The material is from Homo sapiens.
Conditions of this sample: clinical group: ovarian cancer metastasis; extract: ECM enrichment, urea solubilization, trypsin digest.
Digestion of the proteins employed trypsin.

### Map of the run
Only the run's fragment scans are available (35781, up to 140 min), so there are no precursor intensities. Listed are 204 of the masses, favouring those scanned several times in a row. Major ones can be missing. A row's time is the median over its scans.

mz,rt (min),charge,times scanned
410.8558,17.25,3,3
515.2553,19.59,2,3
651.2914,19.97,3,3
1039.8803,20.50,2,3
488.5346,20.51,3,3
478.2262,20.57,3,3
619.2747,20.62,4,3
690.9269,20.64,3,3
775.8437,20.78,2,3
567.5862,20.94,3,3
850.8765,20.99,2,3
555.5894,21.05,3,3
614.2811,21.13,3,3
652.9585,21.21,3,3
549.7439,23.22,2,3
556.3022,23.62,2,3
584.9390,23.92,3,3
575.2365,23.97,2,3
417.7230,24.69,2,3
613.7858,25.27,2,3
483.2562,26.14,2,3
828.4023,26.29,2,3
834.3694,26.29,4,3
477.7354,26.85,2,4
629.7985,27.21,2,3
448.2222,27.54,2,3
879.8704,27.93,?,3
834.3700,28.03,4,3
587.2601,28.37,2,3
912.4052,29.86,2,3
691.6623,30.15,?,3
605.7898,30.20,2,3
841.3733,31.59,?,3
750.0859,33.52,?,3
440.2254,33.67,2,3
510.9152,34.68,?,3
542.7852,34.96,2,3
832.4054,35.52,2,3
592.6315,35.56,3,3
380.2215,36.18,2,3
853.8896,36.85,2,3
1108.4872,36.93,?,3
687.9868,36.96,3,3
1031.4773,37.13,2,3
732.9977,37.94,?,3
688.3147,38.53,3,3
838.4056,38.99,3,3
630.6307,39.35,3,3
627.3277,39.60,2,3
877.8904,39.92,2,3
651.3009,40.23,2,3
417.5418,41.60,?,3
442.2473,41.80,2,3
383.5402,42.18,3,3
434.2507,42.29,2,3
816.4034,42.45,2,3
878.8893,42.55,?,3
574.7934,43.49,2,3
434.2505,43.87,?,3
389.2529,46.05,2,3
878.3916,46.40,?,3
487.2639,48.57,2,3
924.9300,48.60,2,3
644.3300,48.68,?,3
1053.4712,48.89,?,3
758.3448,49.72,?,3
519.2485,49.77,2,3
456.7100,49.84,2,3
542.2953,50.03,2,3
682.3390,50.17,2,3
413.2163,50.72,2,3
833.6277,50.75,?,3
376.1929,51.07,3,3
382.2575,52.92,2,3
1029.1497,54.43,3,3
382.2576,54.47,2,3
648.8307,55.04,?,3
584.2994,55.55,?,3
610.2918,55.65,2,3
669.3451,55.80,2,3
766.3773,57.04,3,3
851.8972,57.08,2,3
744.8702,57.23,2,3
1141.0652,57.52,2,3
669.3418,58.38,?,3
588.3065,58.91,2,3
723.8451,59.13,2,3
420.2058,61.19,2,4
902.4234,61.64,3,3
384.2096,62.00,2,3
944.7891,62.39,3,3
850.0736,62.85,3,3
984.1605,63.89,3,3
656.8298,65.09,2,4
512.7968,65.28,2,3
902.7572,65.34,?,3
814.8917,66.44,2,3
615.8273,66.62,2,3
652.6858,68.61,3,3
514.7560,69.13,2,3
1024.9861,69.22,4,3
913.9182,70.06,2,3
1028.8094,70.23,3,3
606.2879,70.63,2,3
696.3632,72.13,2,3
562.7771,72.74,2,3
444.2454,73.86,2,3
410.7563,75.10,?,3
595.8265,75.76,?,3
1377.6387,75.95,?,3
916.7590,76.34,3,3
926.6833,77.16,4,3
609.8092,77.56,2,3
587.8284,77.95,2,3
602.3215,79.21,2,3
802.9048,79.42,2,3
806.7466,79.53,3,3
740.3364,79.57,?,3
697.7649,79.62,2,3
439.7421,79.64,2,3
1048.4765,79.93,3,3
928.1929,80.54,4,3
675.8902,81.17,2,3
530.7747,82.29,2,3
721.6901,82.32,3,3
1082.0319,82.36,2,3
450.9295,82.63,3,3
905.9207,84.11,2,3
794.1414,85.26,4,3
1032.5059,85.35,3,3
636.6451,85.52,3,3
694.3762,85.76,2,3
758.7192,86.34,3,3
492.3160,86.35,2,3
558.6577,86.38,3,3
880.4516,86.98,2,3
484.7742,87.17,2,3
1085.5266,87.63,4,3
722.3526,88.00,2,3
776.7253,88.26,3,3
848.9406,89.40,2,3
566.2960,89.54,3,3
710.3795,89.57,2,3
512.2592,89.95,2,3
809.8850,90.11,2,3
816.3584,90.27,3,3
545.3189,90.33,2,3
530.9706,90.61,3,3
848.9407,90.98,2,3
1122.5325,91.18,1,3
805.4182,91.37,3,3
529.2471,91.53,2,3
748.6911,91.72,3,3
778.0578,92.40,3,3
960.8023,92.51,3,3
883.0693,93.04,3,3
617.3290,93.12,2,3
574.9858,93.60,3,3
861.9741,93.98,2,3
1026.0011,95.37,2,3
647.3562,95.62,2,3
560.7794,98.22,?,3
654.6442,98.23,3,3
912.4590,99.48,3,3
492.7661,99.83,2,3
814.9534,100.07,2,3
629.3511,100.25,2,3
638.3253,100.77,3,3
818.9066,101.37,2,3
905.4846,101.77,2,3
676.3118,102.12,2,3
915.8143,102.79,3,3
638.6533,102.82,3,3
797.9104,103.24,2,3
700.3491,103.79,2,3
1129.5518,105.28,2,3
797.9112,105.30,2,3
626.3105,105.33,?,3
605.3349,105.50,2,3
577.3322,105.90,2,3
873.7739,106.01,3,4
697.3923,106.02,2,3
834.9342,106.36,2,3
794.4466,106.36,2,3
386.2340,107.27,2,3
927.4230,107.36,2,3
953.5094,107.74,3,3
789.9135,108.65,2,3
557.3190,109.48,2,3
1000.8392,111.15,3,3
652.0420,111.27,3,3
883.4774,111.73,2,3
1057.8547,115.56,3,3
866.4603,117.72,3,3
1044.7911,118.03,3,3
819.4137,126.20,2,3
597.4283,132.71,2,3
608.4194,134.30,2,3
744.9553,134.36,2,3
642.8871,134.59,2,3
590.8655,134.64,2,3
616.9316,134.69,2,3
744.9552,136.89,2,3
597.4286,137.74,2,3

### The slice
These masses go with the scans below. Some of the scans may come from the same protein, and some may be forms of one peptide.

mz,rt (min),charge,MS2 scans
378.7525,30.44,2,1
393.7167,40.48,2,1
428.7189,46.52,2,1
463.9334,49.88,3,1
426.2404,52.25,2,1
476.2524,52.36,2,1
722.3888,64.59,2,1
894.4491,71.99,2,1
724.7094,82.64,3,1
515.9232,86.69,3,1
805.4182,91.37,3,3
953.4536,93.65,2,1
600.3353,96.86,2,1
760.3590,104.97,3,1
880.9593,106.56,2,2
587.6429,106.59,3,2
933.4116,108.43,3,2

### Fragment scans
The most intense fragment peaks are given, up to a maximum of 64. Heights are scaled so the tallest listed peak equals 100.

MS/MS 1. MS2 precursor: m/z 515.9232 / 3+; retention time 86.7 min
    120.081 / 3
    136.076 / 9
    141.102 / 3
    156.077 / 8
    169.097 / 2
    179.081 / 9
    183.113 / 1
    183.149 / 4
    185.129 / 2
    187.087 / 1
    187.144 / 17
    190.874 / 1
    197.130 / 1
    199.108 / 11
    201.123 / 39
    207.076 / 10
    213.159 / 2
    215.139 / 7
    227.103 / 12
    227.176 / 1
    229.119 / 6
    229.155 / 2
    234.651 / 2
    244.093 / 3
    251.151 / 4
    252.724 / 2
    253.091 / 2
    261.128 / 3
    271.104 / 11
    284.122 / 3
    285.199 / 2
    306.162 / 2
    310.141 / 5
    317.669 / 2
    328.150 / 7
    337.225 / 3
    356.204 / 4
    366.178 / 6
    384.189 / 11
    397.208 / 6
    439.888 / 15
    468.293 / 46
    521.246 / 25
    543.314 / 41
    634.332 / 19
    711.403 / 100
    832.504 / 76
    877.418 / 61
Likeliest peptide: DLPETLNELHLDH
Probability correct: 99%
Interpreted peaks: 156.077 = y1, 271.104 = y2, 384.189 = y3, 521.246 = y4, 261.128 = y4^2+, 634.332 = y5, 317.669 = y5^2+, 877.418 = y7, 439.888 = y11^3+, 229.119 = b2, 253.091 = y2-18, 366.178 = y3-18, 201.123 = a2, 310.141 = int(PET-18), 328.150 = int(PET)

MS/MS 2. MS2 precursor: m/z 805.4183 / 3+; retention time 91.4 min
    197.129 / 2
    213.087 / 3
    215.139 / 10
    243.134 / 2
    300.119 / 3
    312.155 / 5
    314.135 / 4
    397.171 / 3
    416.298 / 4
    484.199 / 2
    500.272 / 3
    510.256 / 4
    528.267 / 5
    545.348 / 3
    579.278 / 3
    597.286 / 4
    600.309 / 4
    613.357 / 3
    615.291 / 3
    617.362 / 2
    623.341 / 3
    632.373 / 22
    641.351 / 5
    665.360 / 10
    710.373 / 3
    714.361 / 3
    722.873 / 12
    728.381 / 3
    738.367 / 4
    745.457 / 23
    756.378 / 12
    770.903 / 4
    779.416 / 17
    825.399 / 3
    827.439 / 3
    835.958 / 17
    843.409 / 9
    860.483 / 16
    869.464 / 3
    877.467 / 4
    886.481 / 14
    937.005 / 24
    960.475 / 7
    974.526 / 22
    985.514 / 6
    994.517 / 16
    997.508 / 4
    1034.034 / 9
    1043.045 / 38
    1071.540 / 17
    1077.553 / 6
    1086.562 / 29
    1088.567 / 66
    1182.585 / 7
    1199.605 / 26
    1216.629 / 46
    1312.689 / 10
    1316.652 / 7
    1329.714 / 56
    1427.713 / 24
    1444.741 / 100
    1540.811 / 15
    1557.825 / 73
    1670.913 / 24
Likeliest peptide: EISPDTTLLDLQNNDISELRK
Probability correct: 99%
Interpreted peaks: 416.298 = y3, 632.373 = y5, 745.457 = y6, 860.483 = y7, 974.526 = y8, 1088.567 = y9, 1216.629 = y10, 1329.714 = y11, 665.360 = y11^2+, 1444.741 = y12, 722.873 = y12^2+, 1557.825 = y13, 779.416 = y13^2+, 1670.913 = y14, 835.958 = y14^2+, 886.481 = y15^2+, 937.005 = y16^2+, 994.517 = y17^2+, 1043.045 = y18^2+, 1086.562 = y19^2+, 243.134 = b2, 1071.540 = y9-17, 1199.605 = y10-17, 600.309 = y10-17^2+, 1312.689 = y11-17, 1427.713 = y12-17, 714.361 = y12-17^2+, 770.903 = y13-17^2+, 827.439 = y14-17^2+, 877.467 = y15-18^2+, 985.514 = y17-18^2+, 1034.034 = y18-18^2+, 1077.553 = y19-18^2+, 312.155 = b3-18, 215.139 = a2, 213.087 = int(PD), 300.119 = int(SPD), 314.135 = int(PDT), 528.267 = int(PDTTL), 641.351 = int(PDTTLL)

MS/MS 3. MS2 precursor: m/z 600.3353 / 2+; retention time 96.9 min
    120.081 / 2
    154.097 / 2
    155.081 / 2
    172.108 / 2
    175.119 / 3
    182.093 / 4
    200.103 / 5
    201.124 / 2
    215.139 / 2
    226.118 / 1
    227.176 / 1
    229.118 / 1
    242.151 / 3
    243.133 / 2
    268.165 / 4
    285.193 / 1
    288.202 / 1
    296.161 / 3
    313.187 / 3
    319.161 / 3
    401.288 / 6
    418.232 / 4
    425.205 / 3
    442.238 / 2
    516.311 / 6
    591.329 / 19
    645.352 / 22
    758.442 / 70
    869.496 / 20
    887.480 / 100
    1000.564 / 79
Likeliest peptide: QAIELEDLLR
Probability correct: 99%
Interpreted peaks: 175.119 = y1, 288.202 = y2, 401.288 = y3, 516.311 = y4, 645.352 = y5, 758.442 = y6, 887.480 = y7, 1000.564 = y8, 200.103 = b2, 313.187 = b3, 442.238 = b4, 182.093 = b2-18, 296.161 = b3-17, 425.205 = b4-17, 172.108 = a2, 285.193 = a3, 591.329 = precursor-18^2+, 201.124 = int(DL-28), 215.139 = int(IE-28), 227.176 = int(LL), 229.118 = int(DL), 243.133 = int(IE)

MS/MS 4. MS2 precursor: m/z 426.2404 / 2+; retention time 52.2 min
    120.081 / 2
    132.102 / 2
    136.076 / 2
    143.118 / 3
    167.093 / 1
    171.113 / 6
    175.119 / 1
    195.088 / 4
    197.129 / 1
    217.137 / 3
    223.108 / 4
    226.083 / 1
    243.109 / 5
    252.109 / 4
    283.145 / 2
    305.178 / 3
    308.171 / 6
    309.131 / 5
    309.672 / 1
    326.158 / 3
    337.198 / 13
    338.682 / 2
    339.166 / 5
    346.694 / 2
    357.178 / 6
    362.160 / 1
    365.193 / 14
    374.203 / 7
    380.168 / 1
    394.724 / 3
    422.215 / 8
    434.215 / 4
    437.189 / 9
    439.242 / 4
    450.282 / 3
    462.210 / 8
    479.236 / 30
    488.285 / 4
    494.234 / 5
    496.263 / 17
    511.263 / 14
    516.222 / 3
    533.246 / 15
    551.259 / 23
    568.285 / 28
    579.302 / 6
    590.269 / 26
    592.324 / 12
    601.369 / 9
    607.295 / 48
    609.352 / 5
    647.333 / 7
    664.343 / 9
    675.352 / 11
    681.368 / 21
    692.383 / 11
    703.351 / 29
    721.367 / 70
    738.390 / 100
Likeliest peptide: LGLGHNQI
Probability correct: 99%
Interpreted peaks: 132.102 = y1, 374.203 = y3, 511.263 = y4, 568.285 = y5, 681.368 = y6, 738.390 = y7, 171.113 = b2, 592.324 = b6, 357.178 = y3-17, 494.234 = y4-17, 551.259 = y5-17, 664.343 = y6-17, 721.367 = y7-17, 703.351 = b7-17, 143.118 = a2, 167.093 = int(GH-28), 195.088 = int(GH), 243.109 = int(NQ), 252.109 = int(HN), 308.171 = int(LGH), 309.131 = int(GHN), 365.193 = int(GLGH), 380.168 = int(HNQ), 422.215 = int(LGHN), 437.189 = int(GHNQ)

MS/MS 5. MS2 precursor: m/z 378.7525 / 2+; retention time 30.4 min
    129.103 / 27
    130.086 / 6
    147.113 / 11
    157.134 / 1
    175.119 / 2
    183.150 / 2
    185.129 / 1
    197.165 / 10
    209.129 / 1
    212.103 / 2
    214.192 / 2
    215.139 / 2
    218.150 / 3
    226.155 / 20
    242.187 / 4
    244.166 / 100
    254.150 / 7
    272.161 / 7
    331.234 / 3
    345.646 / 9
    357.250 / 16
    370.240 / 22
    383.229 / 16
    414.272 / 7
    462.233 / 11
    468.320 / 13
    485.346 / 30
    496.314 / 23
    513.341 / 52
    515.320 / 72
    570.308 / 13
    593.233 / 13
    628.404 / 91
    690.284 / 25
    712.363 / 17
Likeliest peptide: KLTGIPK
Probability correct: 99%
Interpreted peaks: 147.113 = y1, 244.166 = y2, 357.250 = y3, 414.272 = y4, 515.320 = y5, 628.404 = y6, 242.187 = b2, 513.341 = b5, 129.103 = y1-18, 130.086 = y1-17, 226.155 = y2-18, 383.229 = b4-17, 496.314 = b5-17, 214.192 = a2, 485.346 = a5, 370.240 = precursor-17^2+, 215.139 = int(LT), 254.150 = int(LTG-18), 272.161 = int(LTG)

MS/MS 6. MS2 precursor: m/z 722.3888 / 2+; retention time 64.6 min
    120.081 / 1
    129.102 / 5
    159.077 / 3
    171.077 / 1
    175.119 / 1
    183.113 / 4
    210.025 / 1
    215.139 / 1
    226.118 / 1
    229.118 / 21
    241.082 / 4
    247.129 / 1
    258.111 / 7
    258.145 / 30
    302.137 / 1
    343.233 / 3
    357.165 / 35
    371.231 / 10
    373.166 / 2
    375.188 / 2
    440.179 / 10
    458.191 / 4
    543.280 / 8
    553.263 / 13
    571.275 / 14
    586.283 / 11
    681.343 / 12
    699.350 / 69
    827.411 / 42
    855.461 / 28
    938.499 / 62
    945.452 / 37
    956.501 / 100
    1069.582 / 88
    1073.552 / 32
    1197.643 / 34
Likeliest peptide: TGVLKPGSDTLQEV
Probability correct: 99%
Interpreted peaks: 247.129 = y2, 375.188 = y3, 945.452 = y9, 1073.552 = y10, 159.077 = b2, 258.145 = b3, 371.231 = b4, 855.461 = b9, 956.501 = b10, 1069.582 = b11, 1197.643 = b12, 229.118 = y2-18, 938.499 = b10-18, 343.233 = a4, 215.139 = int(TL), 258.111 = int(QE), 458.191 = int(PGSDT), 571.275 = int(PGSDTL)

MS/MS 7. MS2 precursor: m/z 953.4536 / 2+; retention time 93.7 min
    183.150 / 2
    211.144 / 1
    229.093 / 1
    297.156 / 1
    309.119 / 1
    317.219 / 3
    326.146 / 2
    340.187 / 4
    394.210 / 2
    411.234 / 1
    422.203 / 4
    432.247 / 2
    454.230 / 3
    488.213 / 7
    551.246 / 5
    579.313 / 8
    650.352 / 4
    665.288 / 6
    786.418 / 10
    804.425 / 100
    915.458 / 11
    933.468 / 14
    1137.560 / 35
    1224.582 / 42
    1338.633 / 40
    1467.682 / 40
Likeliest peptide: GGNPLENSGFEPGAFDGLK
Probability correct: 99%
Interpreted peaks: 317.219 = y3, 432.247 = y4, 579.313 = y5, 650.352 = y6, 804.425 = y8, 933.468 = y9, 1137.560 = y11, 1224.582 = y12, 1338.633 = y13, 1467.682 = y14, 229.093 = b3, 326.146 = b4, 786.418 = y8-18, 915.458 = y9-18, 309.119 = b4-17, 422.203 = b5-17, 551.246 = b6-17, 665.288 = b7-17, 183.150 = int(PL-28), 211.144 = int(PL), 340.187 = int(PLE), 454.230 = int(NPLE), 488.213 = int(PGAFD)

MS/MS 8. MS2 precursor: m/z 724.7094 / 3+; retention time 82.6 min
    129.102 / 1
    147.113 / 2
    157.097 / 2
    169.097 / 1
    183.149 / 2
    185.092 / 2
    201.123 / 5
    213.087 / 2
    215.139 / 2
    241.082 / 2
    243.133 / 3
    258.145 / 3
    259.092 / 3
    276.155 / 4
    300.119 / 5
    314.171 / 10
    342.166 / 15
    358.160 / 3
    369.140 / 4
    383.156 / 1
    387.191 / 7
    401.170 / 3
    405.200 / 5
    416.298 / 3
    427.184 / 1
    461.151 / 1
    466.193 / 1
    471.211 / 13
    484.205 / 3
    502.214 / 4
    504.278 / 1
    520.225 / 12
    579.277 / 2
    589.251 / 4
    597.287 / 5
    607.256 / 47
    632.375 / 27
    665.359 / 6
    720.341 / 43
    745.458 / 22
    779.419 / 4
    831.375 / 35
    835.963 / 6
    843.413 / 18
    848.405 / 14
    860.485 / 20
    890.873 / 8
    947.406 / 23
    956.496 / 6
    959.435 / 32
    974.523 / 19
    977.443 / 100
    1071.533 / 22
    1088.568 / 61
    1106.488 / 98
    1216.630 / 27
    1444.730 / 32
Compared with scan 2, this peptide measures about 242.13 Da lighter. Recurring here: that scan's y7, y8, y9, y10, y11^2+, y12, y13^2+ and y14^2+.
Likeliest peptide: SPDTTLLDLQNNDISELRK
Probability correct: 99%
Interpreted peaks: 147.113 = y1, 416.298 = y3, 632.375 = y5, 745.458 = y6, 860.485 = y7, 974.523 = y8, 1088.568 = y9, 1216.630 = y10, 665.359 = y11^2+, 1444.730 = y12, 779.419 = y13^2+, 835.963 = y14^2+, 185.092 = b2, 300.119 = b3, 401.170 = b4, 502.214 = b5, 843.413 = b8, 956.496 = b9, 129.102 = y1-18, 1071.533 = y9-17, 383.156 = b4-18, 484.205 = b5-18, 597.287 = b6-18, 157.097 = a2

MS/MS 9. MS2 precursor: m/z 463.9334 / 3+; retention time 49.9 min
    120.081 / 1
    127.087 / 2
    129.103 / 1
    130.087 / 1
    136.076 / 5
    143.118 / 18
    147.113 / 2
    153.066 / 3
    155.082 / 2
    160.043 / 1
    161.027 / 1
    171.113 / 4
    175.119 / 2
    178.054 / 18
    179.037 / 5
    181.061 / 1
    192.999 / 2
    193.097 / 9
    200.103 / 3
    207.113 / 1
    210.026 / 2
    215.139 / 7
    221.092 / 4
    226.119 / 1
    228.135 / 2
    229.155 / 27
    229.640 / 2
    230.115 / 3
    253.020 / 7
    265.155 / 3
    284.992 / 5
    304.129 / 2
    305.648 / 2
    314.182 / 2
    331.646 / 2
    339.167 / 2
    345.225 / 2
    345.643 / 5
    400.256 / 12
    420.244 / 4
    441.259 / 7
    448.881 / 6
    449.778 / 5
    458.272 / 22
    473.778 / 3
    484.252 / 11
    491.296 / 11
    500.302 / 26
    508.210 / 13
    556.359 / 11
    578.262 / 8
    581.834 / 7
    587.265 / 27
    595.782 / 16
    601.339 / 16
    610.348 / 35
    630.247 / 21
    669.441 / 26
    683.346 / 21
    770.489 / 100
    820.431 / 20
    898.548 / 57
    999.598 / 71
Likeliest peptide: GLGYTQTLRPGVK
Probability correct: 99%
Interpreted peaks: 147.113 = y1, 400.256 = y4, 556.359 = y5, 669.441 = y6, 770.489 = y7, 898.548 = y8, 449.778 = y8^2+, 999.598 = y9, 500.302 = y9^2+, 581.834 = y10^2+, 610.348 = y11^2+, 171.113 = b2, 228.135 = b3, 129.103 = y1-18, 130.087 = y1-17, 229.155 = y2-17, 491.296 = y9-18^2+, 601.339 = y11-18^2+, 143.118 = a2, 127.087 = int(PG-28), 155.082 = int(PG), 193.097 = int(GY-28), 215.139 = int(TL), 221.092 = int(GY), 230.115 = int(TQ), 136.076 = immonium Y

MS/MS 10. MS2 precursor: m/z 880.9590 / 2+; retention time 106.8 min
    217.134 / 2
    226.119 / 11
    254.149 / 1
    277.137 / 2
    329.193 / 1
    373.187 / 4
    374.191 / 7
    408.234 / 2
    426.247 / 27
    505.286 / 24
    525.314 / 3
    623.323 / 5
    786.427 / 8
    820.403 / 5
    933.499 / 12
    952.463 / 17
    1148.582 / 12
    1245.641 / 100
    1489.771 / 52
Likeliest peptide: GTLPFPSQFNFVPPGR
Probability correct: 99%
Interpreted peaks: 329.193 = y3, 426.247 = y4, 525.314 = y5, 786.427 = y7, 933.499 = y8, 1148.582 = y10, 1245.641 = y11, 623.323 = y11^2+, 1489.771 = y13, 408.234 = y4-18, 254.149 = b3-18

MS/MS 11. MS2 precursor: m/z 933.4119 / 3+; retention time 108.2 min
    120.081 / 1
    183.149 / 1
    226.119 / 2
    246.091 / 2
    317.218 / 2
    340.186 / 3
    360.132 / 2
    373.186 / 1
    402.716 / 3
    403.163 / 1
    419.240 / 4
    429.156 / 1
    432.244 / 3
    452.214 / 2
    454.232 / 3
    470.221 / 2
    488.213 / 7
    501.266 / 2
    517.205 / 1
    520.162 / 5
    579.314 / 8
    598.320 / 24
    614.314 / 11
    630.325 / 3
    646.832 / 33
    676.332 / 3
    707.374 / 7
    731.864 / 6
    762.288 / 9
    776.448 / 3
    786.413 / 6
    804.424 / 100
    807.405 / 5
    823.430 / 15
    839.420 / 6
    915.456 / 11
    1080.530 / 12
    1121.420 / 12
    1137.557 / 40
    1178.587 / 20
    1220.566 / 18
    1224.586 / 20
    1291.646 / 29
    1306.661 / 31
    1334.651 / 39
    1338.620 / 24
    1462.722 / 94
Against scan 7, the neutral mass is about 892.32 Da heavier. The peaks in common include that scan's y3, y4, y5, y8, y11, y12 and y13. Shifted by that mass: scan 7's b3 to 1121.420 (b10 here).
Likeliest peptide: NMNC[+57.0215]IEMGGNPLENSGFEPGAFDGLK
Probability correct: 99%
Interpreted peaks: 317.218 = y3, 432.244 = y4, 579.314 = y5, 707.374 = y7, 804.424 = y8, 402.716 = y8^2+, 1080.530 = y10, 1137.557 = y11, 1224.586 = y12, 1338.620 = y13, 246.091 = b2, 360.132 = b3, 520.162 = b4, 762.288 = b6, 1121.420 = b10, 786.413 = y8-18, 915.456 = y9-18, 226.119 = int(PGA), 340.186 = int(PLE), 373.186 = int(PGAF), 403.163 = int(C[+57.0215]IE), 454.232 = int(NPLE), 488.213 = int(PGAFD), 517.205 = int(NC[+57.0215]IE), 120.081 = immonium F

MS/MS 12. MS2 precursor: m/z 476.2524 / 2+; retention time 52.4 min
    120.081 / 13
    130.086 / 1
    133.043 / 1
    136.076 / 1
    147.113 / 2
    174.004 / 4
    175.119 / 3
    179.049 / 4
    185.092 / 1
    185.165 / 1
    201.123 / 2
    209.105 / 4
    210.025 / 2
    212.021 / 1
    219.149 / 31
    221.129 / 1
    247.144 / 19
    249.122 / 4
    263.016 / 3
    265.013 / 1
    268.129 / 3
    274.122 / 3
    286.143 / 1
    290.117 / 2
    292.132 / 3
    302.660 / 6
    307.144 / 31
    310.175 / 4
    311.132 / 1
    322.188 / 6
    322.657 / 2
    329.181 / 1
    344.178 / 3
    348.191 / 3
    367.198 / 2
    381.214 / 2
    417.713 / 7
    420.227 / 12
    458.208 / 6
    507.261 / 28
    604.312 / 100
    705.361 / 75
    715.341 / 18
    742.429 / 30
Likeliest peptide: VFTPSIC[+57.0215]K
Probability correct: 99%
Interpreted peaks: 147.113 = y1, 307.144 = y2, 420.227 = y3, 507.261 = y4, 604.312 = y5, 302.660 = y5^2+, 705.361 = y6, 247.144 = b2, 348.191 = b3, 130.086 = y1-17, 290.117 = y2-17, 344.178 = y6-18^2+, 417.713 = y7-18^2+, 219.149 = a2, 185.092 = int(PS), 201.123 = int(SI), 221.129 = int(FT-28), 249.122 = int(FT), 274.122 = int(IC[+57.0215]), 458.208 = int(PSIC[+57.0215]), 120.081 = immonium F, 133.043 = immonium C(cam)

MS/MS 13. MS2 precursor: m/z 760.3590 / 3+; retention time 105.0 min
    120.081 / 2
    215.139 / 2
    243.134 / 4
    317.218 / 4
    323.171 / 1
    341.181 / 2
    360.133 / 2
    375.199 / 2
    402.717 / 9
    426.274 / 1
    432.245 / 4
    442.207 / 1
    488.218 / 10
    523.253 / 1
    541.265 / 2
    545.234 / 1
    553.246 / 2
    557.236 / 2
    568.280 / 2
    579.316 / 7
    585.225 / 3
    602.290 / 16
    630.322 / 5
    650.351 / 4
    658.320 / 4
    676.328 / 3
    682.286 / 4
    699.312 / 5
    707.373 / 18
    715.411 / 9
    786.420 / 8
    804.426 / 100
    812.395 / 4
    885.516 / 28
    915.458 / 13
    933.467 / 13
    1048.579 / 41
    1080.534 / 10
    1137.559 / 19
Compared with scan 7, this peptide measures about 373.16 Da heavier. Shared peaks include that scan's y3, y4, y5, y6, y8, y9 and y11. Moved by the same mass: that scan's b4 to 699.312 (b7 here).
Likeliest peptide: IEMGGNPLENSGFEPGAFDGLK
Probability correct: 99%
Interpreted peaks: 317.218 = y3, 432.245 = y4, 579.316 = y5, 650.351 = y6, 707.373 = y7, 804.426 = y8, 402.717 = y8^2+, 933.467 = y9, 1080.534 = y10, 1137.559 = y11, 243.134 = b2, 488.218 = b5, 699.312 = b7, 812.395 = b8, 786.420 = y8-18, 915.458 = y9-18, 682.286 = b7-17, 215.139 = a2, 360.133 = int(MGGN), 541.265 = int(PLENS), 545.234 = int(PGAFDG), 120.081 = immonium F

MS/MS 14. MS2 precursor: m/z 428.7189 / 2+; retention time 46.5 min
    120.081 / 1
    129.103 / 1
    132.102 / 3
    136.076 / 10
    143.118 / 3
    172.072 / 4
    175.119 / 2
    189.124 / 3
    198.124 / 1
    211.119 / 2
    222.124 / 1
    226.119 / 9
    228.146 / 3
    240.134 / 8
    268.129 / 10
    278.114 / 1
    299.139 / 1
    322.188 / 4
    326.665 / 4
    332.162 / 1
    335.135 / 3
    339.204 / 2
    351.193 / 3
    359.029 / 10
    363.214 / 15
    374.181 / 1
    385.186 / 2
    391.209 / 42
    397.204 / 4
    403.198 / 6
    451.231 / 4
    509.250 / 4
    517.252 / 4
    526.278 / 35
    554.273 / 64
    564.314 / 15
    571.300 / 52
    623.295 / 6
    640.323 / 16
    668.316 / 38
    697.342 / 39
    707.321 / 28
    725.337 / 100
Likeliest peptide: RAYYNGI
Probability correct: 95%
Interpreted peaks: 132.102 = y1, 189.124 = y2, 228.146 = b2, 391.209 = b3, 554.273 = b4, 668.316 = b5, 725.337 = b6, 211.119 = b2-17, 374.181 = b3-17, 707.321 = b6-18, 363.214 = a3, 526.278 = a4, 640.323 = a5, 697.342 = a6, 172.072 = int(NG), 278.114 = int(YN), 335.135 = int(YNG), 136.076 = immonium Y

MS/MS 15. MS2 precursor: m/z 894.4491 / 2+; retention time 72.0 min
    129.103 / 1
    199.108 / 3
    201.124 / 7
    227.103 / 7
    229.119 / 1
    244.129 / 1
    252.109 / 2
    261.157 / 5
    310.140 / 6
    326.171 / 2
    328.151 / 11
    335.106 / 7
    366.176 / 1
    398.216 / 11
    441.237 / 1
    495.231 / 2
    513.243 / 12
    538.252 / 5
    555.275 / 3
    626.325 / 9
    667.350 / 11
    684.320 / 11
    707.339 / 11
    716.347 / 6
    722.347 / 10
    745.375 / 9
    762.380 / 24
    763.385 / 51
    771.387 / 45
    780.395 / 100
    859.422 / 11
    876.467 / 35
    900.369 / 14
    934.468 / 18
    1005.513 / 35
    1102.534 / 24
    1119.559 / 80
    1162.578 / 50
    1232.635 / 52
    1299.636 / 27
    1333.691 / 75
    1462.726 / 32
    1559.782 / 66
Against scan 1, the neutral mass is about 242.14 Da heavier. The peaks in common include that scan's b2. Shifted by that mass: scan 1's y1 to 398.216 (y3 here), y2 to 513.243 (y4 here), y3 to 626.325 (y5 here), y4 to 763.385 (y6 here), y5 to 876.467 (y7 here).
Likeliest peptide: DLPETLNELHLDHNK
Probability correct: 99%
Interpreted peaks: 261.157 = y2, 398.216 = y3, 513.243 = y4, 626.325 = y5, 763.385 = y6, 876.467 = y7, 1005.513 = y8, 1119.559 = y9, 1232.635 = y10, 1333.691 = y11, 667.350 = y11^2+, 1462.726 = y12, 1559.782 = y13, 780.395 = y13^2+, 229.119 = b2, 326.171 = b3, 1162.578 = b10, 129.103 = y1-18, 244.129 = y2-17, 495.231 = y4-18, 745.375 = y6-18, 1102.534 = y9-17, 771.387 = y13-18^2+, 538.252 = b5-18, 201.124 = a2, 199.108 = int(PE-28), 227.103 = int(PE), 252.109 = int(HN), 310.140 = int(PET-18), 328.151 = int(PET), 366.176 = int(HLD), 441.237 = int(LPET), 555.275 = int(PETLN), 684.320 = int(PETLNE)

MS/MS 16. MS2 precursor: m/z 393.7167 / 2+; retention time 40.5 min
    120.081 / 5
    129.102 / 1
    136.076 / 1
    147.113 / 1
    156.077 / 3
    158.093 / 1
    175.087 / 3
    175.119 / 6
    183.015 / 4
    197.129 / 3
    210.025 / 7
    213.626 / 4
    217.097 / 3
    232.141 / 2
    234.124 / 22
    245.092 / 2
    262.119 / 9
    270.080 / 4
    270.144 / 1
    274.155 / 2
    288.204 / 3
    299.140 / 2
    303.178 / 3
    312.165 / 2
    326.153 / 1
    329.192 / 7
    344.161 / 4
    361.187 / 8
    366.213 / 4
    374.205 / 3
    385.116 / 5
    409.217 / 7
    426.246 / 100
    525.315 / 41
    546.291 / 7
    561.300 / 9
Relative to scan 10, the neutral mass is about 974.48 Da lighter. The peaks in common include that scan's y3, y4 and y5.
Likeliest peptide: NFVPPGR
Probability correct: 99%
Interpreted peaks: 175.119 = y1, 232.141 = y2, 329.192 = y3, 426.246 = y4, 213.626 = y4^2+, 525.315 = y5, 262.119 = b2, 361.187 = b3, 158.093 = y1-17, 312.165 = y3-17, 409.217 = y4-17, 245.092 = b2-17, 344.161 = b3-17, 234.124 = a2, 197.129 = int(VP), 120.081 = immonium F

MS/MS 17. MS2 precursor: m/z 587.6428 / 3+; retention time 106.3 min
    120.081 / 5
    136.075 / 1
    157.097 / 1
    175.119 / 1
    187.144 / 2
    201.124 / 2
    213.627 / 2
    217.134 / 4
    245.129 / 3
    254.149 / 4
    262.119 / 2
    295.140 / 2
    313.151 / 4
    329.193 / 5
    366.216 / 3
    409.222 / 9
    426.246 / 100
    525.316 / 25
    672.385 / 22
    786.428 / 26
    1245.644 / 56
Same neutral mass as scan 10, in a different charge state and at about the same time. Recurring here: that scan's y3, y4, y5, y7 and y11.
Likeliest peptide: GTLPFPSQFNFVPPGR
Probability correct: 90%
Interpreted peaks: 175.119 = y1, 329.193 = y3, 426.246 = y4, 213.627 = y4^2+, 525.316 = y5, 672.385 = y6, 786.428 = y7, 1245.644 = y11, 409.222 = y4-17, 254.149 = b3-18, 217.134 = int(PF-28), 245.129 = int(PF), 262.119 = int(FN), 295.140 = int(PSQ-18), 313.151 = int(PSQ), 120.081 = immonium F

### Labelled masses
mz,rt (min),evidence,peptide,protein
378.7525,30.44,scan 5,KLTGIPK,BGN
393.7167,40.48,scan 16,NFVPPGR,CMA1
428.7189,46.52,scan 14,RAYYNGI,BGN
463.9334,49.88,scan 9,GLGYTQTLRPGVK,VDAC3
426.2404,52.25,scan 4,LGLGHNQI,BGN
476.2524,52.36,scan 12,VFTPSIC[+57.0215]K,LTBP1
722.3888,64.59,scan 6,TGVLKPGSDTLQEV,CMA1
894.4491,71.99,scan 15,DLPETLNELHLDHNK,BGN
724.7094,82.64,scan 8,SPDTTLLDLQNNDISELRK,BGN
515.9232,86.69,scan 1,DLPETLNELHLDH,BGN
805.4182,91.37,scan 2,EISPDTTLLDLQNNDISELRK,BGN
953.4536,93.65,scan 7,GGNPLENSGFEPGAFDGLK,BGN
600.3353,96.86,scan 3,QAIELEDLLR,BGN
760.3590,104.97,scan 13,IEMGGNPLENSGFEPGAFDGLK,BGN
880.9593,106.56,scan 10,GTLPFPSQFNFVPPGR,CMA1
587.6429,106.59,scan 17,GTLPFPSQFNFVPPGR,CMA1
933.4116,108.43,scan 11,NMNC[+57.0215]IEMGGNPLENSGFEPGAFDGLK,BGN

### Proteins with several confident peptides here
- Scans 1, 2, 3, 4, 5, 7, 8, 11, 13, 14 and 15: 11 peptides of Biglycan (BGN, P21810). These scans cover residues 87-107, 184-209, 219-240, 242-251, 258-265 and 329-335 of its 368 residues.
- Scans 6, 10, 16 and 17: 3 peptides of Chymase (CMA1, P23946). These scans cover residues 127-142 and 152-165 of its 247 residues.